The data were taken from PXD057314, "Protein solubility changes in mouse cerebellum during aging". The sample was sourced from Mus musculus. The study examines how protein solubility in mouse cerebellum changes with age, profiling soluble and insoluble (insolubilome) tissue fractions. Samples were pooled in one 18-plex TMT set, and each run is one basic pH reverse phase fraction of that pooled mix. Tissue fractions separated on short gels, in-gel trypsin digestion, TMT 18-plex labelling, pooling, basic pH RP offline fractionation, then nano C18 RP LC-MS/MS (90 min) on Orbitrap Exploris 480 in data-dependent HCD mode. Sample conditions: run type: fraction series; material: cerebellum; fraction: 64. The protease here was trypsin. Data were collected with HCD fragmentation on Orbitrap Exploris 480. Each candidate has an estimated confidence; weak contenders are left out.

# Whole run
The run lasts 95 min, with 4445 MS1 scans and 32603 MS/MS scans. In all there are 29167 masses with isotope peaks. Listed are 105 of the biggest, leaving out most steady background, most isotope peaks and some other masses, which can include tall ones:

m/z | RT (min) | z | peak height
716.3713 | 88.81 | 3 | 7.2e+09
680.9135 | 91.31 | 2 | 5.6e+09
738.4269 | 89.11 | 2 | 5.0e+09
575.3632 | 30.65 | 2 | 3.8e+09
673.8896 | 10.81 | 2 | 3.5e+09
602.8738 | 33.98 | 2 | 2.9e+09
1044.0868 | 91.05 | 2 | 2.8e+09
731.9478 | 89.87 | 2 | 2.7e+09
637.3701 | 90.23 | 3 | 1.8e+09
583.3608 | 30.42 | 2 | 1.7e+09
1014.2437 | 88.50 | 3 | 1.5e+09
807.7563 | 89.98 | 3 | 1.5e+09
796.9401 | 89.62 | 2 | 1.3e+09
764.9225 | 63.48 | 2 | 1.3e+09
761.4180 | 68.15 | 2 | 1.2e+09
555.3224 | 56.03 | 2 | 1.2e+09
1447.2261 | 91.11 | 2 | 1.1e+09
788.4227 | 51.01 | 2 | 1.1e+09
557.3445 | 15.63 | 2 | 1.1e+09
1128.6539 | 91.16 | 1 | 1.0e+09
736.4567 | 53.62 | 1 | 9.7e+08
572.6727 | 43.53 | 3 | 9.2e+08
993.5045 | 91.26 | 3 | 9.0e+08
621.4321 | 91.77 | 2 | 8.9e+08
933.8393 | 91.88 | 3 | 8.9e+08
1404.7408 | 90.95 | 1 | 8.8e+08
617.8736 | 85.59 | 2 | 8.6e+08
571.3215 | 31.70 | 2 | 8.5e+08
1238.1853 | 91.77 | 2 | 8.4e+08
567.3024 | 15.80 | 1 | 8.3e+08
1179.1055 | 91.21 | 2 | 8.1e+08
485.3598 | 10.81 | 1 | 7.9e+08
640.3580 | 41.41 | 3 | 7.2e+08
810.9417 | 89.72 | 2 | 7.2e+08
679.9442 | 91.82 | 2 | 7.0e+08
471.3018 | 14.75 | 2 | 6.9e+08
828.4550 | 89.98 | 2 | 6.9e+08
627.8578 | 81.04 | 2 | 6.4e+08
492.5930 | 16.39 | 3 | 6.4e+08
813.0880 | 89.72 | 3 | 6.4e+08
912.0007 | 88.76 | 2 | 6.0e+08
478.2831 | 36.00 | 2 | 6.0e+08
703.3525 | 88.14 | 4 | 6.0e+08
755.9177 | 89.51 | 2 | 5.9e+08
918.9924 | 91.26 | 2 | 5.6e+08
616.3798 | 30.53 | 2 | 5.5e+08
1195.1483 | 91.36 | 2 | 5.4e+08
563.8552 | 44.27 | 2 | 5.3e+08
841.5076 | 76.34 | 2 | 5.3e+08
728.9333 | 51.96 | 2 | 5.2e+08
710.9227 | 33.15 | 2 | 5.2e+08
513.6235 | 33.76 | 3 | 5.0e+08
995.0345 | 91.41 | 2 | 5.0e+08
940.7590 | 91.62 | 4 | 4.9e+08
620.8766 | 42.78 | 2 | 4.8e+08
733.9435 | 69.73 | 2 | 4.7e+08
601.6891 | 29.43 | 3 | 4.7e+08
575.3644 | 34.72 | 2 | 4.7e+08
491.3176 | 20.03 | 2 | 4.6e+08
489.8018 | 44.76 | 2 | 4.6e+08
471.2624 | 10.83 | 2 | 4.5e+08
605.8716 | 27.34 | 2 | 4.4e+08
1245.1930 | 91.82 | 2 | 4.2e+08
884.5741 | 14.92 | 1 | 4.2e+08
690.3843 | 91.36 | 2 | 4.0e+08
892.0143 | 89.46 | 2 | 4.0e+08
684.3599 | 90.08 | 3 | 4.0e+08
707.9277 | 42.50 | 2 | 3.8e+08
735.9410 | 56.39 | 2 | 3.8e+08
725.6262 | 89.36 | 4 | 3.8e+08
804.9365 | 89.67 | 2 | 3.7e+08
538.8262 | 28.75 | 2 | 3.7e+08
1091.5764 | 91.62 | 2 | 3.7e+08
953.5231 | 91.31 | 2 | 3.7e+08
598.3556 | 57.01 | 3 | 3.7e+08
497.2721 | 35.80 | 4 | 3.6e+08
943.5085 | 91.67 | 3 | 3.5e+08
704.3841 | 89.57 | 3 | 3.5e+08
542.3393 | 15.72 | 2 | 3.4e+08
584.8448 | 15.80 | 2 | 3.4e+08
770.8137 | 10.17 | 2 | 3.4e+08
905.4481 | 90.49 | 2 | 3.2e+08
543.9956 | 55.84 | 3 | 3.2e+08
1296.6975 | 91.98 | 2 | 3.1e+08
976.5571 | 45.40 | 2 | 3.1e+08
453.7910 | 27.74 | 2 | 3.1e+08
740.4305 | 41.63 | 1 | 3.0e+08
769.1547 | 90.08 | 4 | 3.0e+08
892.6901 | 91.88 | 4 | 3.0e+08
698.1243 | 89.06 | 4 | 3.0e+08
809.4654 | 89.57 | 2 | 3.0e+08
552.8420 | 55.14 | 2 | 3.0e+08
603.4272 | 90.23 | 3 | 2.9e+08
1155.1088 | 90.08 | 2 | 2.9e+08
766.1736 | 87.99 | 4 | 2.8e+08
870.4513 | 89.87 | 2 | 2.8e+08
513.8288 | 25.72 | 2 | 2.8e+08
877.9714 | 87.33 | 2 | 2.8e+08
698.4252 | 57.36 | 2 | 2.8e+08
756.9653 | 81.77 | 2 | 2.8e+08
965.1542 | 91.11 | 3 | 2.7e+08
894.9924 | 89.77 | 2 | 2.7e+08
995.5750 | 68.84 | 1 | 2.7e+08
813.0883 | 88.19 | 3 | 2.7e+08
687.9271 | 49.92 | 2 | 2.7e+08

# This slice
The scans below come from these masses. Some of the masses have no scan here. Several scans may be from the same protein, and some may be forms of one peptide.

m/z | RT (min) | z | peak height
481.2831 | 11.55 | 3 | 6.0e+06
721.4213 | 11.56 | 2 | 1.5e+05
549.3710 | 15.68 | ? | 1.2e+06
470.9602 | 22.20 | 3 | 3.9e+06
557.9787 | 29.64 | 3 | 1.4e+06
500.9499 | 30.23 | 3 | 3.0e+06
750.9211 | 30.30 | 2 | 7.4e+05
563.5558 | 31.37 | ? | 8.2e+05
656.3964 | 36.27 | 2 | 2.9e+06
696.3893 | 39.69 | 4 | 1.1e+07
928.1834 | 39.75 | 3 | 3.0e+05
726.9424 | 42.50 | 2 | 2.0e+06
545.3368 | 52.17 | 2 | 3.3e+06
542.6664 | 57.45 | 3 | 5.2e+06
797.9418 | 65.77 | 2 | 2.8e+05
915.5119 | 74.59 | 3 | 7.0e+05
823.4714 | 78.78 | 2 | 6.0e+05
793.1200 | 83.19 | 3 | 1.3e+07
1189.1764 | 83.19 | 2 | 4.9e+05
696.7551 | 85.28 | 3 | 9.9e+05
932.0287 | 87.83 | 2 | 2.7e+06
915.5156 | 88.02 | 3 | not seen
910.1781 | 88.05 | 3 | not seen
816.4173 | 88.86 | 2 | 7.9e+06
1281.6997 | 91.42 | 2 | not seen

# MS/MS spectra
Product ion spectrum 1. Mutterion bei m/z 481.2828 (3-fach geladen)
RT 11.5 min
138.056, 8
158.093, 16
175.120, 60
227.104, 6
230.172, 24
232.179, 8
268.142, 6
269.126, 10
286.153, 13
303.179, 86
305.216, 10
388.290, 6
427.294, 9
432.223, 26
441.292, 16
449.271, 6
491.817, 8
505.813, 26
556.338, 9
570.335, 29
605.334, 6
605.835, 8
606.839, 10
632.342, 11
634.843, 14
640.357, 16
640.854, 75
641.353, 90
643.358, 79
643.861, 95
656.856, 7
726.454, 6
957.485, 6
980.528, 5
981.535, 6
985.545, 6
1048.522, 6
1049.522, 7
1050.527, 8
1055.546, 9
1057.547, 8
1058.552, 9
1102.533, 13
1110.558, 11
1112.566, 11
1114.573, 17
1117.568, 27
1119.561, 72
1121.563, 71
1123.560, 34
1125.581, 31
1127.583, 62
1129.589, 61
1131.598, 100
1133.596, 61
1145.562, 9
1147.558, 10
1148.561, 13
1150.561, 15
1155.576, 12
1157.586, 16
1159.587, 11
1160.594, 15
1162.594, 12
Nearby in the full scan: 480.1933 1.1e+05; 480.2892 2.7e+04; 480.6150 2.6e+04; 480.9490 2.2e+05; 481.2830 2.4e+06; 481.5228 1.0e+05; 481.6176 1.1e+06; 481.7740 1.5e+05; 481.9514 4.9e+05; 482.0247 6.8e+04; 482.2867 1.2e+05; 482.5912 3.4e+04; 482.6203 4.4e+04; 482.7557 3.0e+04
Labelled peaks: 158.093 y1-17 | 175.120 y1 | 286.153 y2-17 | 303.179 y2 | 305.216 whole tag | 432.223 y3 | 441.292 b3^2+ | 449.271 b2 | 505.813 b4^2+ | 570.335 b5^2+
Candidate sequences:
1) [+304.2071]-GSK[+304.2071]EEQR (good)

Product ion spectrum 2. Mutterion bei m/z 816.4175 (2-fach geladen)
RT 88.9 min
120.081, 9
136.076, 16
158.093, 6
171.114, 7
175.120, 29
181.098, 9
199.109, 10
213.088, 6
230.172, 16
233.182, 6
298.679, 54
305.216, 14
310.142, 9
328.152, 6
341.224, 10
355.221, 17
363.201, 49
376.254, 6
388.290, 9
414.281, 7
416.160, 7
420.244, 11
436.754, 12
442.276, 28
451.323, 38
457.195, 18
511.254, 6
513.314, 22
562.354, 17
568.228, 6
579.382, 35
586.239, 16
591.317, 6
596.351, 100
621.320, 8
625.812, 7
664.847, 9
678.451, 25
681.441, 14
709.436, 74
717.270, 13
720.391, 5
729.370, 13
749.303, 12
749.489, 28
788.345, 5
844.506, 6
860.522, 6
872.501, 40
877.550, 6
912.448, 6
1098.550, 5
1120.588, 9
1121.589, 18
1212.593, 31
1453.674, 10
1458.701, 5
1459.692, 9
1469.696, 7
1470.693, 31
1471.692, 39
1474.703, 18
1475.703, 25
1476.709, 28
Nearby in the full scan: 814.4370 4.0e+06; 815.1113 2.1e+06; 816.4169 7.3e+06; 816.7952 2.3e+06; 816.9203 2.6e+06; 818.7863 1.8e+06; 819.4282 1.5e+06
Labelled peaks: 120.081 imm F | 158.093 y1-17 | 175.120 y1 | 305.216 whole tag | 363.201 y3 | 420.244 b1 | 591.317 y5 | 621.320 b3 | 720.391 b4 | 912.448 y8 | 1098.550 y10 | 1212.593 y11
Candidate sequences:
1) [+304.2071]-DNSVSSFLDSTR (good)

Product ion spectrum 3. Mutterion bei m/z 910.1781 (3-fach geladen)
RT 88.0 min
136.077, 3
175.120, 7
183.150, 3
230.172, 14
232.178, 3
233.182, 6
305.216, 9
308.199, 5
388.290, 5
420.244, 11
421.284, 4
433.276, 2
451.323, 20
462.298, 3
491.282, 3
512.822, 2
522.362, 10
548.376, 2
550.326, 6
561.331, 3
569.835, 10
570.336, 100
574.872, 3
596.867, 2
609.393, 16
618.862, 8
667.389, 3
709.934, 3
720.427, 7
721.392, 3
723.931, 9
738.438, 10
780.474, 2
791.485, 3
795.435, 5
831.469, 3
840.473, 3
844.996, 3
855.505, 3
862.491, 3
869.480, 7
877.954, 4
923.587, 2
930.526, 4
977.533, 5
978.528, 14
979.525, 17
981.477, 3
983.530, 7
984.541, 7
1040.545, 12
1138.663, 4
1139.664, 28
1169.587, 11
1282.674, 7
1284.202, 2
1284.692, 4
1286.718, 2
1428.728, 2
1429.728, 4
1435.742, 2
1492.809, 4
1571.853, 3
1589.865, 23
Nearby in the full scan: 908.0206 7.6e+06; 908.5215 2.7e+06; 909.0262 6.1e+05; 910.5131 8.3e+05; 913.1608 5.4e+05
Labelled peaks: 305.216 whole tag | 308.199 internal PPI | 420.244 b1 | 421.284 internal PPII | 451.323 y1 | 462.298 b3^2+ | 491.282 b2 | 512.822 b4^2+ | 522.362 y2 | 550.326 internal PPIIE | 561.331 b5-18^2+ | 570.336 b5^2+ | 609.393 y3 | 618.862 b6^2+ | 667.389 b7^2+ | 720.427 y4-18 | 723.931 b8^2+ | 738.438 y4 | 780.474 b9^2+ | 795.435 y12^2+ | 844.996 b10^2+ | 869.480 y5 | 923.587 b3 | 930.526 b12^2+ | 983.530 y6 | 984.541 y6 isotope | 1040.545 y7 | 1139.664 b5 | 1169.587 y8 | 1282.674 y9 | 1492.809 y11 | 1571.853 y12-18 | 1589.865 y12
Candidate sequences:
1) [+304.2071]-DAK[+304.2071]TDPPIIEGNMESAK[+304.2071] (firm)

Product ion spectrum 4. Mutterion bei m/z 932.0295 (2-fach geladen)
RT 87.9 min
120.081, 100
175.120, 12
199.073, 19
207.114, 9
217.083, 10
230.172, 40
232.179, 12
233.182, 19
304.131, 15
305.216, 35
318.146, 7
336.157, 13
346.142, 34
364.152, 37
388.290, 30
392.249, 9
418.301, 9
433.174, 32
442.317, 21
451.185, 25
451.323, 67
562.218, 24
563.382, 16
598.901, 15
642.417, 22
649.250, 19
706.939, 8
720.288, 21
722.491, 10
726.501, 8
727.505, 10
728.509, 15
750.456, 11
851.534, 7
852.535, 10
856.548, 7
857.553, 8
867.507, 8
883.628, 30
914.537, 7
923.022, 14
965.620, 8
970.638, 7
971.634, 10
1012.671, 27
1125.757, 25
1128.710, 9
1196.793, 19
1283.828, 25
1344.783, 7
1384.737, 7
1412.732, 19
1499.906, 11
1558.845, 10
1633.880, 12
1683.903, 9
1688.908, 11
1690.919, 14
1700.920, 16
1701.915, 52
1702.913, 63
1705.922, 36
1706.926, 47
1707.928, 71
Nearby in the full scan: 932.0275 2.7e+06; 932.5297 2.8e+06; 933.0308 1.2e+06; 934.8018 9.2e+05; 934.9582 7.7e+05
Labelled peaks: 120.081 imm F | 199.073 b2-18 | 217.083 b2 | 305.216 whole tag | 336.157 a3 | 346.142 b3-18 | 364.152 b3 | 433.174 b4-18 | 451.185 b4 | 451.323 y1 | 562.218 b5-18 | 598.901 y5^2+ | 642.417 y6^2+ | 649.250 b6-18 | 706.939 y7^2+ | 720.288 b7-18 | 750.456 y8^2+ | 867.507 y10^2+ | 883.628 y2 | 923.022 precursor-18^2+ | 1012.671 y3 | 1125.757 y4 | 1196.793 y5 | 1283.828 y6 | 1384.737 a10 | 1412.732 b10 | 1499.906 y8
Candidate sequences:
1) [+42.0106]-SSFSESALEK[+304.2071]K[+304.2071] (firm)

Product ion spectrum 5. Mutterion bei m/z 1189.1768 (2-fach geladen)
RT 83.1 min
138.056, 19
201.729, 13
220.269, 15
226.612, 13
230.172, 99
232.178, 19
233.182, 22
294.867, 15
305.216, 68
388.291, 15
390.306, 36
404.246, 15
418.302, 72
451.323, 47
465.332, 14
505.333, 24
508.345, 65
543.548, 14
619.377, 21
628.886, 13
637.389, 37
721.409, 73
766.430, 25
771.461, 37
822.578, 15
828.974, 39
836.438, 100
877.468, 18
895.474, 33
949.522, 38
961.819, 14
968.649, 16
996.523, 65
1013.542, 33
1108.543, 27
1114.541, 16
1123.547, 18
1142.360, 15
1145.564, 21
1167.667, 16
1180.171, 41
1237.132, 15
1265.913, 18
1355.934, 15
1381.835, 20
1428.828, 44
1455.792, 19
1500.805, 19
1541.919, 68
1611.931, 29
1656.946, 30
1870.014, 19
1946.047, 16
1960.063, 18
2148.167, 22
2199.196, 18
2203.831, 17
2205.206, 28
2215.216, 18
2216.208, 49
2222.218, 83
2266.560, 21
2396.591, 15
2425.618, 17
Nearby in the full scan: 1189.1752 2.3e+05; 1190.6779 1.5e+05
Labelled peaks: 305.216 whole tag | 390.306 a1 | 418.302 b1 | 451.323 y1 | 505.333 b2 | 508.345 y2 | 619.377 y3-18 | 637.389 y3 | 721.409 b4 | 766.430 y4 | 771.461 y8^2+ | 828.974 y9^2+ | 836.438 b5 | 877.468 y5-18 | 895.474 y5 | 949.522 b6 | 996.523 y6 | 1180.171 precursor-18^2+ | 1381.835 b7 | 1428.828 y7 | 1541.919 y8 | 1611.931 b9 | 1656.946 y9 | 1870.014 b11 | 1960.063 y12
Candidate sequences:
1) [+304.2071]-LSTDDLK[+304.2071]TEEEGK[+304.2071] (firm)

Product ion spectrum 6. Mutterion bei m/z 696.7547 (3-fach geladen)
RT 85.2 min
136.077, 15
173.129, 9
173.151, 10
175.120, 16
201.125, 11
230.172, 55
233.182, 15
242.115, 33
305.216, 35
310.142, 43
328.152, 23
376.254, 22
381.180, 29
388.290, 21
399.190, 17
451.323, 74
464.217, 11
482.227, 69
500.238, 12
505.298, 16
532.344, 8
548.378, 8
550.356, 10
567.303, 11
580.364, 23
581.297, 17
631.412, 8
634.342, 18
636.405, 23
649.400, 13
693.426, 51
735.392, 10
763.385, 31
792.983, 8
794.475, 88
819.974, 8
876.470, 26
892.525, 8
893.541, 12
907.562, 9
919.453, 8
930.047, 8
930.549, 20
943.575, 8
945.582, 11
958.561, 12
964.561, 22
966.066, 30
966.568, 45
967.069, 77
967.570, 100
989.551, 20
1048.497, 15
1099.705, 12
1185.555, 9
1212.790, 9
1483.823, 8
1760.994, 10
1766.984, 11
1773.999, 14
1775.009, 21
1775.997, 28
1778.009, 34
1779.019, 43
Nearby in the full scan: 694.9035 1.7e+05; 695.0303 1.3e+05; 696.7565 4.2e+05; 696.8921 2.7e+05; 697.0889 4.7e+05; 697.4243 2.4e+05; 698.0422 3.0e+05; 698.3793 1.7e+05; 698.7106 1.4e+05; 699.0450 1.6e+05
Labelled peaks: 305.216 whole tag | 376.254 b1 | 451.323 y1 | 505.298 b2 | 550.356 y4^2+ | 580.364 y2 | 634.342 b3 | 735.392 a4 | 763.385 b4 | 876.470 b5 | 989.551 b6 | 1099.705 y4 | 1212.790 y5
Candidate sequences:
1) [+304.2071]-AEEELLSK[+304.2071]EK[+304.2071] (firm)

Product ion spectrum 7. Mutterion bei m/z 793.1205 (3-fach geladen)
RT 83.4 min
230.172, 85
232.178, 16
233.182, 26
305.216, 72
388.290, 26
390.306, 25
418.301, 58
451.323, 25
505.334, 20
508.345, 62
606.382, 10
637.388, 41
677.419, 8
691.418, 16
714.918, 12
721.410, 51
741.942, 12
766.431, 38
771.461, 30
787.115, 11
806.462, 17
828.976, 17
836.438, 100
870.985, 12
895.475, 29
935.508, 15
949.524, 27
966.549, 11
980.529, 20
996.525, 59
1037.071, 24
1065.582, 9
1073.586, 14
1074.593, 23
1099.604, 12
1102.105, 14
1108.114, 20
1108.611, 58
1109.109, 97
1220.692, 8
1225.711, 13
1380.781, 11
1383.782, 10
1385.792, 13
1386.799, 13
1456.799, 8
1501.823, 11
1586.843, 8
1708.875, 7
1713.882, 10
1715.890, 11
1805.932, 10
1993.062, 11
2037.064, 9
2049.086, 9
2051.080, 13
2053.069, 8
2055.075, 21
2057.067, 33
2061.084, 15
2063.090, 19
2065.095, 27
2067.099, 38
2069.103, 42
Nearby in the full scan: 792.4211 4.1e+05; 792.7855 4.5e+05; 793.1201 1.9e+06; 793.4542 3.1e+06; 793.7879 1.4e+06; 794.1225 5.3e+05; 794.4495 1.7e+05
Same neutral mass as scan 5, in a different charge state and at about the same time. The peaks in common include that scan's y1, y2, y3, y4, y5, y6, y8^2+ and y9^2+.
Labelled peaks: 305.216 whole tag | 390.306 a1 | 418.301 b1 | 451.323 y1 | 505.334 b2 | 508.345 y2 | 606.382 b3 | 637.388 y3 | 691.418 b7^2+ | 714.918 y7^2+ | 721.410 b4 | 741.942 b8^2+ | 766.431 y4 | 771.461 y8^2+ | 787.115 precursor-18^3+ | 806.462 b9^2+ | 828.976 y9^2+ | 836.438 b5 | 870.985 b10^2+ | 895.475 y5 | 935.508 b11^2+ | 949.524 b6 | 980.529 y12^2+ | 996.525 y6
Candidate sequences:
1) [+304.2071]-LSTDDLK[+304.2071]TEEEGK[+304.2071] (firm)

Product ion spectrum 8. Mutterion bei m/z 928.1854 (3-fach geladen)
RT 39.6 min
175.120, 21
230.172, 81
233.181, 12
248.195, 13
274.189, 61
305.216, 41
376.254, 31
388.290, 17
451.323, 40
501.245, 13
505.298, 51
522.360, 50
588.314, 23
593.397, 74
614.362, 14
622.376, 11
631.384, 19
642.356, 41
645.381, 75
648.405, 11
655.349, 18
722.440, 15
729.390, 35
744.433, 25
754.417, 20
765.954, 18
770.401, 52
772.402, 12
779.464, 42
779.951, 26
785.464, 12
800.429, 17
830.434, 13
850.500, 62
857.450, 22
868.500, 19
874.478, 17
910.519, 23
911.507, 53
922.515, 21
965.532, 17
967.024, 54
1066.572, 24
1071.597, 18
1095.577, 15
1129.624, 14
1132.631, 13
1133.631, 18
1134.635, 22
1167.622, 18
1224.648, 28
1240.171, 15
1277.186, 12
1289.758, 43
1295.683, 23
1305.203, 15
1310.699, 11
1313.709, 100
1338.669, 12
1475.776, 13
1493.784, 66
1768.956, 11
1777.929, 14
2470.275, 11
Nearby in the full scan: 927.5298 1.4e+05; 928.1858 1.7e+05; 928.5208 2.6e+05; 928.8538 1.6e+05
Labelled peaks: 305.216 whole tag | 376.254 b1 | 451.323 y1 | 505.298 b2 | 522.360 y2 | 593.397 y3 | 614.362 a3 | 642.356 b3 | 645.381 b7^2+ | 648.405 internal SAGK[+304.2071] | 722.440 y4 | 729.390 b4 | 744.433 b9^2+ | 779.464 y5 | 779.951 b10^2+ | 800.429 b5 | 850.500 y6 | 857.450 b6 | 922.515 precursor-17^3+ | 965.532 y7 | 967.024 b14^2+ | 1066.572 y8 | 1095.577 b17^2+ | 1167.622 y9 | 1224.648 y10 | 1289.758 b7 | 1295.683 y11 | 1475.776 y13-18 | 1493.784 y13
Candidate sequences:
1) [+304.2071]-AEHSAGK[+304.2071]PTAGTTDAGEAAK[+304.2071] (firm)

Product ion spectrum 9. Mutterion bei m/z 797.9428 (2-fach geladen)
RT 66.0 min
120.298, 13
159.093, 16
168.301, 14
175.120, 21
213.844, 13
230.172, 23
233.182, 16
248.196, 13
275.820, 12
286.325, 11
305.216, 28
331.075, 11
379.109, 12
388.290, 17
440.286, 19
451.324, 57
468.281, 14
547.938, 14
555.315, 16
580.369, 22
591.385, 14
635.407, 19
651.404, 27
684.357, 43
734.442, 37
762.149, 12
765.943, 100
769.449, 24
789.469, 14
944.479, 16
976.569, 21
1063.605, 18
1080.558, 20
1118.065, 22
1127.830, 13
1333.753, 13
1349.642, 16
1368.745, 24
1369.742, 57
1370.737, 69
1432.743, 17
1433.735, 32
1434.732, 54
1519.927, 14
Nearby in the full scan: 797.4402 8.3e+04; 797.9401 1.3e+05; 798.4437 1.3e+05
Labelled peaks: 305.216 whole tag | 440.286 a1 | 451.324 y1 | 468.281 b1 | 555.315 b2 | 580.369 y2 | 651.404 y3 | 684.357 b3 | 734.442 y4-64 | 765.943 precursor-64^2+ | 944.479 b5 | 976.569 y6-64 | 1063.605 y7-64 | 1080.558 b7-64
Candidate sequences:
1) [+304.2071]-YSEIM[+15.9949]AEK[+304.2071] (firm)

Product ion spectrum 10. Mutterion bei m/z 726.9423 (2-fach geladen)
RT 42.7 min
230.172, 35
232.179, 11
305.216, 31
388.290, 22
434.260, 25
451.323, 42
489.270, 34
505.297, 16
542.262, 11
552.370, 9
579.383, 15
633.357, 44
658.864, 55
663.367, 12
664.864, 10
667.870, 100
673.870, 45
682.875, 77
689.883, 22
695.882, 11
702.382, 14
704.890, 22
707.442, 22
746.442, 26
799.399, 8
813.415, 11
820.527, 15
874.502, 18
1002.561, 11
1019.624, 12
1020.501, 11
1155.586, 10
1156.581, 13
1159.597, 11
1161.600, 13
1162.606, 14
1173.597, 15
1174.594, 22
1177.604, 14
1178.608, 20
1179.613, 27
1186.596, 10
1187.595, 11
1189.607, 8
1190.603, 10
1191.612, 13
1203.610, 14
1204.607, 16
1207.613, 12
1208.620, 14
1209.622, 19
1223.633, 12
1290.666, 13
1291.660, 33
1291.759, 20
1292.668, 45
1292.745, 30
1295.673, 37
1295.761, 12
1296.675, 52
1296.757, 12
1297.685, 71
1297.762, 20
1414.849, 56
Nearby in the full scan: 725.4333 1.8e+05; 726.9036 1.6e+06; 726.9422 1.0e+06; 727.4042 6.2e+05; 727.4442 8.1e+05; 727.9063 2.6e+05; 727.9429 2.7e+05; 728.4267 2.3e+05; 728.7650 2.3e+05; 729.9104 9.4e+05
Labelled peaks: 305.216 whole tag | 434.260 b1 | 451.323 y1 | 505.297 b2 | 579.383 y2 | 633.357 b3 | 707.442 y3 | 746.442 b4 | 820.527 y4 | 874.502 b5 | 1002.561 b6 | 1019.624 y6
Candidate sequences:
1) [+304.2071]-EAQLQQK[+304.2071] (firm)

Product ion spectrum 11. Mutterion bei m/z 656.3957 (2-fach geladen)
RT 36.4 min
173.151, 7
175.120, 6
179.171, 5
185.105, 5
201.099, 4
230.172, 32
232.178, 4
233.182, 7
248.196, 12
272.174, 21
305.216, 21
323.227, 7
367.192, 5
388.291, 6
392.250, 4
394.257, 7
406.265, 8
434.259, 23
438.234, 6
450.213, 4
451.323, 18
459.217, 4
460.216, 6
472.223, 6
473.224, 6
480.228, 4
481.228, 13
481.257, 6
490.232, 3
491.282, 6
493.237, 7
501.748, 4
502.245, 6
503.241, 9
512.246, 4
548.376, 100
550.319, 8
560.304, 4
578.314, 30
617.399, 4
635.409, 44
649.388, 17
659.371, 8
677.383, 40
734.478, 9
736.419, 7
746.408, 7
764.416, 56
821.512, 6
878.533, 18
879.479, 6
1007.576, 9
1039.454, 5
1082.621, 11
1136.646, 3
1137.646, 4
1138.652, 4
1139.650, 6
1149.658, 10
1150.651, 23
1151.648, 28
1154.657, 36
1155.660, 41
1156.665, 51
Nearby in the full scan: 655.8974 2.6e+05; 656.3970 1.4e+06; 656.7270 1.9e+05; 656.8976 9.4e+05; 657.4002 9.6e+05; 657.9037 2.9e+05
Labelled peaks: 305.216 whole tag | 406.265 a1 | 434.259 b1 | 451.323 y1 | 491.282 b2 | 548.376 y2 | 550.319 a3 | 560.304 b3-18 | 578.314 b3 | 617.399 y3-18 | 635.409 y3 | 649.388 a4 | 659.371 b4-18 | 677.383 b4 | 734.478 y4 | 736.419 a5 | 746.408 b5-18 | 764.416 b5 | 821.512 y5 | 878.533 y6
Candidate sequences:
1) [+304.2071]-EGSVSPK[+304.2071] (firm)

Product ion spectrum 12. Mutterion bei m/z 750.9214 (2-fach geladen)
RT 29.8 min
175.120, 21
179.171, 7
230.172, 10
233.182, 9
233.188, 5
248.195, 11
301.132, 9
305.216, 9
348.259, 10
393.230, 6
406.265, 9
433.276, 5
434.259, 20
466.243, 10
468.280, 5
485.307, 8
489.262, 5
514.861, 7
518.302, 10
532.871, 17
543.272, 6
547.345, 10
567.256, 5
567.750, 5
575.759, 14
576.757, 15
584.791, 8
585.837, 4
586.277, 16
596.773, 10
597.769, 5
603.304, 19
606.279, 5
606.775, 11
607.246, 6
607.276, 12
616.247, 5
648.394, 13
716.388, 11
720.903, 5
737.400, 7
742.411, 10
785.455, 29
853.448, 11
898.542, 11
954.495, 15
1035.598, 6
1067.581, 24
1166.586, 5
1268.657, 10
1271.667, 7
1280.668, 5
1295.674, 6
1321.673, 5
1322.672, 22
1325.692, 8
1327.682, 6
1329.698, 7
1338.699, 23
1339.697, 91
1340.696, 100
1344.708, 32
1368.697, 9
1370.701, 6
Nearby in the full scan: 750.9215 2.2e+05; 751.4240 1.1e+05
Labelled peaks: 175.120 y1 | 305.216 whole tag | 393.230 b4^2+ | 406.265 a1 | 434.259 b1 | 466.243 y3 | 489.262 internal THIH | 518.302 b6^2+ | 547.345 b2 | 586.277 y4-17 | 603.304 y4 | 648.394 b3 | 716.388 y5 | 742.411 precursor-17^2+ | 785.455 b4 | 853.448 y6 | 898.542 b5 | 954.495 y7 | 1035.598 b6 | 1067.581 y8
Candidate sequences:
1) [+304.2071]-EITHIHYQR (firm)

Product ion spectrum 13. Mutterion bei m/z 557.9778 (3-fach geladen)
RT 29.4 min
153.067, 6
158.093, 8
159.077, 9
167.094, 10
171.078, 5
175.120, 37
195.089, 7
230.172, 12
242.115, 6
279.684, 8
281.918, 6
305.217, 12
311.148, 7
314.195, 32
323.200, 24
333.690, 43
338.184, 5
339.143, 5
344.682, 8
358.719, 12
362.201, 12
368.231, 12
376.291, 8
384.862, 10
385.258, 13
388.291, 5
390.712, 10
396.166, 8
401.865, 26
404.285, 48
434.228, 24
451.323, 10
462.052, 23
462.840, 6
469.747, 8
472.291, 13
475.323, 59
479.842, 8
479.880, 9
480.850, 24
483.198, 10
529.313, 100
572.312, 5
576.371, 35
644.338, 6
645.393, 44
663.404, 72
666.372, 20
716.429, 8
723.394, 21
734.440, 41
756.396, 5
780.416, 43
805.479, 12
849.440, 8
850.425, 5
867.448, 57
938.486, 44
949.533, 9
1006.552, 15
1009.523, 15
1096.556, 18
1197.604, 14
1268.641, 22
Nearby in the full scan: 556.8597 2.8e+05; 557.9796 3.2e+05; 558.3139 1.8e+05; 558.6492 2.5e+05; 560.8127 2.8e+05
Labelled peaks: 158.093 y1-17 | 159.077 internal SA | 167.094 internal GH-28 | 175.120 y1 | 195.089 internal GH | 242.115 internal GSP | 305.217 whole tag | 333.690 y6^2+ | 339.143 internal SGGH | 362.201 y7^2+ | 368.231 y3-17 | 376.291 a1 | 385.258 y3 | 390.712 y8^2+ | 404.285 b1 | 434.228 y9^2+ | 469.747 y10^2+ | 472.291 y4 | 475.323 b2 | 529.313 y5 | 572.312 b10^2+ | 576.371 b3 | 644.338 b12^2+ | 645.393 b4-18 | 663.404 b4 | 666.372 y6 | 716.429 b5-18 | 723.394 y7 | 734.440 b5 | 780.416 y8 | 805.479 b6 | 849.440 y9-18 | 850.425 y9-17 | 867.448 y9 | 938.486 y10 | 949.533 b8 | 1006.552 b9 | 1009.523 y11 | 1096.556 y12 | 1197.604 y13 | 1268.641 y14
Candidate sequences:
1) [+304.2071]-VATSAASGGHGSPLR (firm)

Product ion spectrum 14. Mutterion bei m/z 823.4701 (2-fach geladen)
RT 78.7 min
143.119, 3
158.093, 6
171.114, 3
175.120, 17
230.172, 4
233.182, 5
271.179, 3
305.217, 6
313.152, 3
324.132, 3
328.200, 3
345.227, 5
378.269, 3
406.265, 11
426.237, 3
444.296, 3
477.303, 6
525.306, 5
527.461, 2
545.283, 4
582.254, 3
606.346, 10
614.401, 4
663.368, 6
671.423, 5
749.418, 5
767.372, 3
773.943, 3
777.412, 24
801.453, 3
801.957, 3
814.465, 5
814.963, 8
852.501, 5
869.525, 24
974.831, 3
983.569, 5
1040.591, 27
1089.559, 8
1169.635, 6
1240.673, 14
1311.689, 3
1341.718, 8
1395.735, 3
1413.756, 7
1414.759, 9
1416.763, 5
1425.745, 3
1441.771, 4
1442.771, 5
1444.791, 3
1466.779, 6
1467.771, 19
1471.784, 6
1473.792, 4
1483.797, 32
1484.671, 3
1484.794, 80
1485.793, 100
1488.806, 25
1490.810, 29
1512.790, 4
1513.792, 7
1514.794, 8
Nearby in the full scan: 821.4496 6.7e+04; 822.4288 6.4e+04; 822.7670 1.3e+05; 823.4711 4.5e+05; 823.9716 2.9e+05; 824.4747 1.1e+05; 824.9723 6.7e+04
Labelled peaks: 158.093 y1-17 | 175.120 y1 | 271.179 y2-17 | 305.217 whole tag | 313.152 internal NPT | 328.200 y3-17 | 345.227 y3 | 378.269 a1 | 406.265 b1 | 426.237 internal PTGGL | 444.296 y4 | 477.303 b2 | 525.306 internal PTGGLV | 606.346 b3 | 614.401 y6 | 663.368 b4 | 671.423 y7 | 749.418 a5 | 777.412 b5 | 814.465 precursor-18^2+ | 814.963 precursor-17^2+ | 852.501 y9-17 | 869.525 y9 | 983.569 y10 | 1040.591 y11 | 1089.559 b9 | 1169.635 y12 | 1240.673 y13
Candidate sequences:
1) [+304.2071]-TAEGNPTGGLVGLR (firm)

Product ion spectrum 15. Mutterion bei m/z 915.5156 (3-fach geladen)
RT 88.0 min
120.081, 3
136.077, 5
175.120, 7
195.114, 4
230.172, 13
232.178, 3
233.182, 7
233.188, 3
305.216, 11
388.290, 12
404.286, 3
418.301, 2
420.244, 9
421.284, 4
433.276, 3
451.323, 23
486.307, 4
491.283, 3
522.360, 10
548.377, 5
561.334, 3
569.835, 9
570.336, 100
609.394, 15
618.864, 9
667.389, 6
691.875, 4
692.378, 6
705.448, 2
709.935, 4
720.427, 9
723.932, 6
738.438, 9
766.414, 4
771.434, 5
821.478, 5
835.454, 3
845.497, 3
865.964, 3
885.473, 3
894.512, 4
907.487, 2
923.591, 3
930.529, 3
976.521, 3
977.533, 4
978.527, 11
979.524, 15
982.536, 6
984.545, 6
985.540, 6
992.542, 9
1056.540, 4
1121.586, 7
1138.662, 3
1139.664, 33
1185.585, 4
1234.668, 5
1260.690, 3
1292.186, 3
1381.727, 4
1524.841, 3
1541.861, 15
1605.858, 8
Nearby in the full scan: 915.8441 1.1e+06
Relative to scan 3, the neutral mass is about 16.01 Da heavier. Shared peaks include scan 3's b6^2+, b7^2+, b8^2+, b12^2+, y1, y2, y3 and y4. Moved by the same mass: scan 3's y5 to 885.473, y7 to 1056.540, y8 to 1185.585, y12 to 1605.858.
Labelled peaks: 195.114 internal PP | 305.216 whole tag | 420.244 b1 | 421.284 internal PPII | 451.323 y1 | 491.283 b2 | 522.360 y2 | 561.334 b5-18^2+ | 570.336 b5^2+ | 609.394 y3 | 618.864 b6^2+ | 667.389 b7^2+ | 720.427 y4-18 | 723.932 b8^2+ | 738.438 y4 | 821.478 y5-64 | 885.473 y5 | 923.591 b3 | 930.529 b12^2+ | 992.542 y7-64 | 1056.540 y7 | 1121.586 y8-64 | 1139.664 b5 | 1185.585 y8 | 1234.668 y9-64 | 1541.861 y12-64 | 1605.858 y12
Candidate sequences:
1) [+304.2071]-DAK[+304.2071]TDPPIIEGNM[+15.9949]ESAK[+304.2071] (good)

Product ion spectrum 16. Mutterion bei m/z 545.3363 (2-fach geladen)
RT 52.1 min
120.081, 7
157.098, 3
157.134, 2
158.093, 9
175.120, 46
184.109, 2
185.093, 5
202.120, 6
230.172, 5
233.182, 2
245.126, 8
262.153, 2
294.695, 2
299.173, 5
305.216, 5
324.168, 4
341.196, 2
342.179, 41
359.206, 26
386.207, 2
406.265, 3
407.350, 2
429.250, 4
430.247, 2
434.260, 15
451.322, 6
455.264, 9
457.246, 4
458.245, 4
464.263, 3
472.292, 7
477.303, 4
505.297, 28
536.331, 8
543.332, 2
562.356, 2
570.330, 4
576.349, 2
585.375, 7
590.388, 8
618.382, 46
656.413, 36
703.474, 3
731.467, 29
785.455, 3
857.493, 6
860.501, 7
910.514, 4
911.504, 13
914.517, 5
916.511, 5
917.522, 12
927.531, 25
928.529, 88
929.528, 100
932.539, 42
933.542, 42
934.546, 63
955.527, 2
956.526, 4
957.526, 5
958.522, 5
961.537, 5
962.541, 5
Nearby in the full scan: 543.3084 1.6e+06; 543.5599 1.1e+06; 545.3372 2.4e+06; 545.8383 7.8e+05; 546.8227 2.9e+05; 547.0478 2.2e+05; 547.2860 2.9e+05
Labelled peaks: 158.093 y1-17 | 175.120 y1 | 245.126 y2-17 | 262.153 y2 | 305.216 whole tag | 341.196 y3-18 | 342.179 y3-17 | 359.206 y3 | 406.265 a1 | 434.260 b1 | 455.264 y4-17 | 472.292 y4 | 477.303 a2 | 505.297 b2 | 536.331 precursor-18^2+ | 585.375 y5 | 590.388 a3 | 618.382 b3 | 656.413 y6 | 703.474 a4 | 731.467 b4
Candidate sequences:
1) [+304.2071]-EAILPSR (firm)

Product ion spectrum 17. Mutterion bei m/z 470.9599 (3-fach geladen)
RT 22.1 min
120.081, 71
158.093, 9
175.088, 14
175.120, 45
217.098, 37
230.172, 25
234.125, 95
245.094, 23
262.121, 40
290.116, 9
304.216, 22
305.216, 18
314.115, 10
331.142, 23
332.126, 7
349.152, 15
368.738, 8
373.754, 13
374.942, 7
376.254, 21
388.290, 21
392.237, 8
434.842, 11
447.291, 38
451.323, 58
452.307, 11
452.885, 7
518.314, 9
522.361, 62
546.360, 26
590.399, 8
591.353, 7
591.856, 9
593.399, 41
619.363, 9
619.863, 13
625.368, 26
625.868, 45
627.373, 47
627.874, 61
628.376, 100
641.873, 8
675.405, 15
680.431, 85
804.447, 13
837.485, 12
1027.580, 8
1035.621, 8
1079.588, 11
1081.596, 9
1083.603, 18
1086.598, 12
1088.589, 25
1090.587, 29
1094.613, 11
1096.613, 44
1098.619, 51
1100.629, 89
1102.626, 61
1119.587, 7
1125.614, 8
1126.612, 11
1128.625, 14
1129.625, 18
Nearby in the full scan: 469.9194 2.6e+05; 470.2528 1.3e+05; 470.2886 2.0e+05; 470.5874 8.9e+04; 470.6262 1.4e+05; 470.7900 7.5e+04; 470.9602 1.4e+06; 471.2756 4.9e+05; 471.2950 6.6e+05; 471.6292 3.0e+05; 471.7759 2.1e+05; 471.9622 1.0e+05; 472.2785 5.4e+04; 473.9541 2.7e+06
Labelled peaks: 158.093 y1-17 | 175.120 y1 | 304.216 y2^2+ | 305.216 whole tag | 368.738 y3^2+ | 376.254 b1 | 447.291 b2 | 518.314 y6^2+ | 546.360 b3 | 590.399 y2-17 | 675.405 b4 | 804.447 b5 | 1035.621 y6
Candidate sequences:
1) [+304.2071]-AAVEEK[+304.2071]R (good)

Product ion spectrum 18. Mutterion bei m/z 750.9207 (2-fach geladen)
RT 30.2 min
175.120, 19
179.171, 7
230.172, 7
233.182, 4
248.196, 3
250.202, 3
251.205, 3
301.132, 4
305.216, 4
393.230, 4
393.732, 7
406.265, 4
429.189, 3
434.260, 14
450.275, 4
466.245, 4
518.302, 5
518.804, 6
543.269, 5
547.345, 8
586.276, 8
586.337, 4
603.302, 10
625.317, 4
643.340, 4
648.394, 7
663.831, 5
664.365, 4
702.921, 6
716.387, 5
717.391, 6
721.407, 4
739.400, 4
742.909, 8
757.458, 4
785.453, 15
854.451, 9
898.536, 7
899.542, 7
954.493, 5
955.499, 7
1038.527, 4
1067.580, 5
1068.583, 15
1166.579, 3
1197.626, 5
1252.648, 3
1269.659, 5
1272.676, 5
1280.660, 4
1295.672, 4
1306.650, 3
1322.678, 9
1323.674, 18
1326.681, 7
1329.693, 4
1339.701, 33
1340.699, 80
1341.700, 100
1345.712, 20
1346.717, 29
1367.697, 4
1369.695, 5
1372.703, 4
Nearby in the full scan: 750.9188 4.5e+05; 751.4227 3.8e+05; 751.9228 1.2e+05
The same precursor as scan 12 and at about the same time. Recurring here: that scan's b5, b6^2+, y1, y3, y4, y5, y7 and y8.
Labelled peaks: 175.120 y1 | 305.216 whole tag | 393.230 b4^2+ | 406.265 a1 | 434.260 b1 | 466.245 y3 | 518.302 b6^2+ | 518.804 b6^2+ isotope | 547.345 b2 | 586.276 y4-17 | 603.302 y4 | 648.394 b3 | 716.387 y5 | 757.458 a4 | 785.453 b4 | 898.536 b5 | 899.542 b5 isotope | 954.493 y7 | 1067.580 y8
Candidate sequences:
1) [+304.2071]-EITHIHYQR (firm)

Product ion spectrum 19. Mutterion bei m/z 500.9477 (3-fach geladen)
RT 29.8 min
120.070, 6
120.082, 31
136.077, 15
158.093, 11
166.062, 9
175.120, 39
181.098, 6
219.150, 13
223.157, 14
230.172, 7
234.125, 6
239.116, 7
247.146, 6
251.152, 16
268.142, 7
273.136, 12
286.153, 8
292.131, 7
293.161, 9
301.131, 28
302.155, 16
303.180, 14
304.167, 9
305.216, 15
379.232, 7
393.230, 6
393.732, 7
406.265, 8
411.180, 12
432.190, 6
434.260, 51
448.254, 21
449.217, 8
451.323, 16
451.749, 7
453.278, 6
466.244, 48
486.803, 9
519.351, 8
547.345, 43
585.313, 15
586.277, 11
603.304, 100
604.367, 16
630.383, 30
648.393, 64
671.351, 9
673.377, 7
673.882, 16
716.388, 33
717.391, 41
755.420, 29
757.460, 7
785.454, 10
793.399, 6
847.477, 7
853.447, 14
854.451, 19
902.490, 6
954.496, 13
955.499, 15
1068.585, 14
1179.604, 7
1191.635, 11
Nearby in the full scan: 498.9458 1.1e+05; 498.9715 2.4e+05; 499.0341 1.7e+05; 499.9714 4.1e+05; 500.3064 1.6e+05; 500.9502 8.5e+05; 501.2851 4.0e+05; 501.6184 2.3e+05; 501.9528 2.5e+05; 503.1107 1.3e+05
The same neutral mass as scan 18, in a different charge state and at about the same time. The peaks in common include scan 18's b3, b4, b4^2+, y1, y3, y4, y5 and y7.
Labelled peaks: 136.077 imm Y | 158.093 y1-17 | 175.120 y1 | 223.157 internal HI-28 | 239.116 internal TH | 251.152 internal HI | 273.136 internal HY-28 | 286.153 y2-17 | 292.131 internal YQ | 301.131 internal HY | 302.155 y4^2+ | 303.180 y2 | 305.216 whole tag | 393.230 b4^2+ | 406.265 a1 | 434.260 b1 | 449.217 y3-17 | 466.244 y3 | 519.351 a2 | 547.345 b2 | 586.277 y4-17 | 603.304 y4 | 630.383 b3-18 | 648.393 b3 | 716.388 y5 | 757.460 a4 | 785.454 b4 | 853.447 y6 | 954.496 y7 | 955.499 y7 isotope
Candidate sequences:
1) [+304.2071]-EITHIHYQR (firm)

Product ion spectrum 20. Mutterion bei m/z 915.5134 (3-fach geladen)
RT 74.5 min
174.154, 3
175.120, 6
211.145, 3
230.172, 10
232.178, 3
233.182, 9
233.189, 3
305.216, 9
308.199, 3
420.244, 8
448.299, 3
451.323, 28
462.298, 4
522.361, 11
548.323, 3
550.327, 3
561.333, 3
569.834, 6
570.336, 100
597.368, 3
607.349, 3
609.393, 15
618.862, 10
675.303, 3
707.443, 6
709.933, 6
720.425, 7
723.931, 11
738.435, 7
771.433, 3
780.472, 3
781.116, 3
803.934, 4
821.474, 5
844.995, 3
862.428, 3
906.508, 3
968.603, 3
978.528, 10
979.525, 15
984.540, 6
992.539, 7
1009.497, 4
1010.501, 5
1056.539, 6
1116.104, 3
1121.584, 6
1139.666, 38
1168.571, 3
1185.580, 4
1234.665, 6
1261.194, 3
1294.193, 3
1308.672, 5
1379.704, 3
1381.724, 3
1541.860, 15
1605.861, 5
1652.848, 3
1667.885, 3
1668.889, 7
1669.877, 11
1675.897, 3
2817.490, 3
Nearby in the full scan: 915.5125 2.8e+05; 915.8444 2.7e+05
Same precursor as scan 15, but 14 min earlier. Shared peaks include that scan's b8^2+, y1, y2, y3, y4, y7, y8 and y12.
Labelled peaks: 211.145 internal PI | 305.216 whole tag | 308.199 internal PPI | 420.244 b1 | 451.323 y1 | 462.298 b3^2+ | 522.361 y2 | 550.327 internal PPIIE | 561.333 b5-18^2+ | 570.336 b5^2+ | 607.349 internal PPIIEG | 609.393 y3 | 618.862 b6^2+ | 720.425 y4-18 | 723.931 b8^2+ | 738.435 y4 | 780.472 b9^2+ | 821.474 y5-64 | 844.995 b10^2+ | 992.539 y7-64 | 1056.539 y7 | 1121.584 y8-64 | 1139.666 b5 | 1185.580 y8 | 1234.665 y9-64 | 1541.860 y12-64 | 1605.861 y12
Candidate sequences:
1) [+304.2071]-DAK[+304.2071]TDPPIIEGNM[+15.9949]ESAK[+304.2071] (firm)

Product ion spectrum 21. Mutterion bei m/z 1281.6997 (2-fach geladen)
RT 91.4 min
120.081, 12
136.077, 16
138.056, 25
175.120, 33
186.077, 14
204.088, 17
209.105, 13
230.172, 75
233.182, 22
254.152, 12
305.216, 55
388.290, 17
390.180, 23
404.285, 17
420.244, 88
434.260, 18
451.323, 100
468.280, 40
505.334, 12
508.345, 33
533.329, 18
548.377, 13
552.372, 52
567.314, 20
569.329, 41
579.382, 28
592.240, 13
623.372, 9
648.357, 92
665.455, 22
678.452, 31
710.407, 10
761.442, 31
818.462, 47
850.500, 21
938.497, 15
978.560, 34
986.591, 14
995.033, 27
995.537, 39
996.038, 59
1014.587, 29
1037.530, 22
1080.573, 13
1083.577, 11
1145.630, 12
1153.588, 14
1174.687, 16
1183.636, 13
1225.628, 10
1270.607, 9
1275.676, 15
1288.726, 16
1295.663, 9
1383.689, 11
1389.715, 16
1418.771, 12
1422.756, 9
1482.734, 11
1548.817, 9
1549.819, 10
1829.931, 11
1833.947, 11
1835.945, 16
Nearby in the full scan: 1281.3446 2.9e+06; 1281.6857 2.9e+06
Labelled peaks: 254.152 internal GPV | 305.216 whole tag | 420.244 b1 | 451.323 y1 | 505.334 a2 | 533.329 b2 | 579.382 y2 | 648.357 b3 | 678.452 y3 | 761.442 b4 | 818.462 b5 | 850.500 y5 | 978.560 y7 | 986.591 a7 | 1014.587 b7 | 1145.630 b8 | 1174.687 y9 | 1288.726 y11 | 1548.817 y13 | 1549.819 y13 isotope
Candidate sequences:
1) [+304.2071]-DIDLGPVMEGGPVGAGDVQK[+304.2071] (firm)

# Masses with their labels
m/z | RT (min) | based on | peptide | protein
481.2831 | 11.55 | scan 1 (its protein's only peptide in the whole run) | [+304.2071]-GSK[+304.2071]EEQR | Fis1 (rests on one peptide)
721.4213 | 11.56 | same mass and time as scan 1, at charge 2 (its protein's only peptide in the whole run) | [+304.2071]-GSK[+304.2071]EEQR | Fis1 (rests on one peptide)
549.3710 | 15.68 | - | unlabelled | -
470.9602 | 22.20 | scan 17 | [+304.2071]-AAVEEK[+304.2071]R | Map7d2 (or a close relative)
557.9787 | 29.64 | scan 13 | [+304.2071]-VATSAASGGHGSPLR | Map7d2
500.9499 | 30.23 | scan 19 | [+304.2071]-EITHIHYQR | Cntn1
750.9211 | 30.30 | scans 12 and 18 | [+304.2071]-EITHIHYQR | Cntn1
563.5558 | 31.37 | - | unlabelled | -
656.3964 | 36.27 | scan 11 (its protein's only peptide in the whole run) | [+304.2071]-EGSVSPK[+304.2071] | Tmx4 (rests on one peptide)
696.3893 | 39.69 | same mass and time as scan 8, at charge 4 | [+304.2071]-AEHSAGK[+304.2071]PTAGTTDAGEAAK[+304.2071] | Map7d2
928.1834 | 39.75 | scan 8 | [+304.2071]-AEHSAGK[+304.2071]PTAGTTDAGEAAK[+304.2071] | Map7d2
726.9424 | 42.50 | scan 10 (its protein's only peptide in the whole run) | [+304.2071]-EAQLQQK[+304.2071] | Mrpl55 (rests on one peptide)
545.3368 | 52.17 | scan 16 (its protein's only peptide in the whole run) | [+304.2071]-EAILPSR | Tex261 (rests on one peptide)
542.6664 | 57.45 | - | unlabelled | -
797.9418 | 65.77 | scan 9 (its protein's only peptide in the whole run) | [+304.2071]-YSEIM[+15.9949]AEK[+304.2071] | Dnttip2 (rests on one peptide)
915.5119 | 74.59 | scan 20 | [+304.2071]-DAK[+304.2071]TDPPIIEGNM[+15.9949]ESAK[+304.2071] | Cntn1
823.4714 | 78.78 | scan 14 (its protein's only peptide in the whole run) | [+304.2071]-TAEGNPTGGLVGLR | Crebrf (rests on one peptide)
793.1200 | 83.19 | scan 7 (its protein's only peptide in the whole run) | [+304.2071]-LSTDDLK[+304.2071]TEEEGK[+304.2071] | Scn2b (rests on one peptide)
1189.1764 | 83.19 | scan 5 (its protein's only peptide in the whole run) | [+304.2071]-LSTDDLK[+304.2071]TEEEGK[+304.2071] | Scn2b (rests on one peptide)
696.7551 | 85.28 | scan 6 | [+304.2071]-AEEELLSK[+304.2071]EK[+304.2071] | Map7d2
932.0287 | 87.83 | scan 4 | [+42.0106]-SSFSESALEK[+304.2071]K[+304.2071] | Rprd1b
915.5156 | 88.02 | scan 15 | [+304.2071]-DAK[+304.2071]TDPPIIEGNM[+15.9949]ESAK[+304.2071] | Cntn1
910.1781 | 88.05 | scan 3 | [+304.2071]-DAK[+304.2071]TDPPIIEGNMESAK[+304.2071] | Cntn1
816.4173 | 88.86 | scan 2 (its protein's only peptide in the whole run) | [+304.2071]-DNSVSSFLDSTR | Pml (rests on one peptide)
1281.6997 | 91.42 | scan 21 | [+304.2071]-DIDLGPVMEGGPVGAGDVQK[+304.2071] | Mia3

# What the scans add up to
- Scans 3, 12, 15, 18, 19 and 20: 2 peptides of Contactin-1 (Cntn1, P12960). These scans cover residues 552-560 and 653-669 of its 1020 residues.
- Scans 6, 8, 13 and 17: 4 peptides of MAP7 domain-containing protein 2 (Map7d2, A2AG50). These scans cover residues 132-138, 304-318, 432-451 and 525-534 of its 781 residues. 1 of the peptides could also come from a close relative.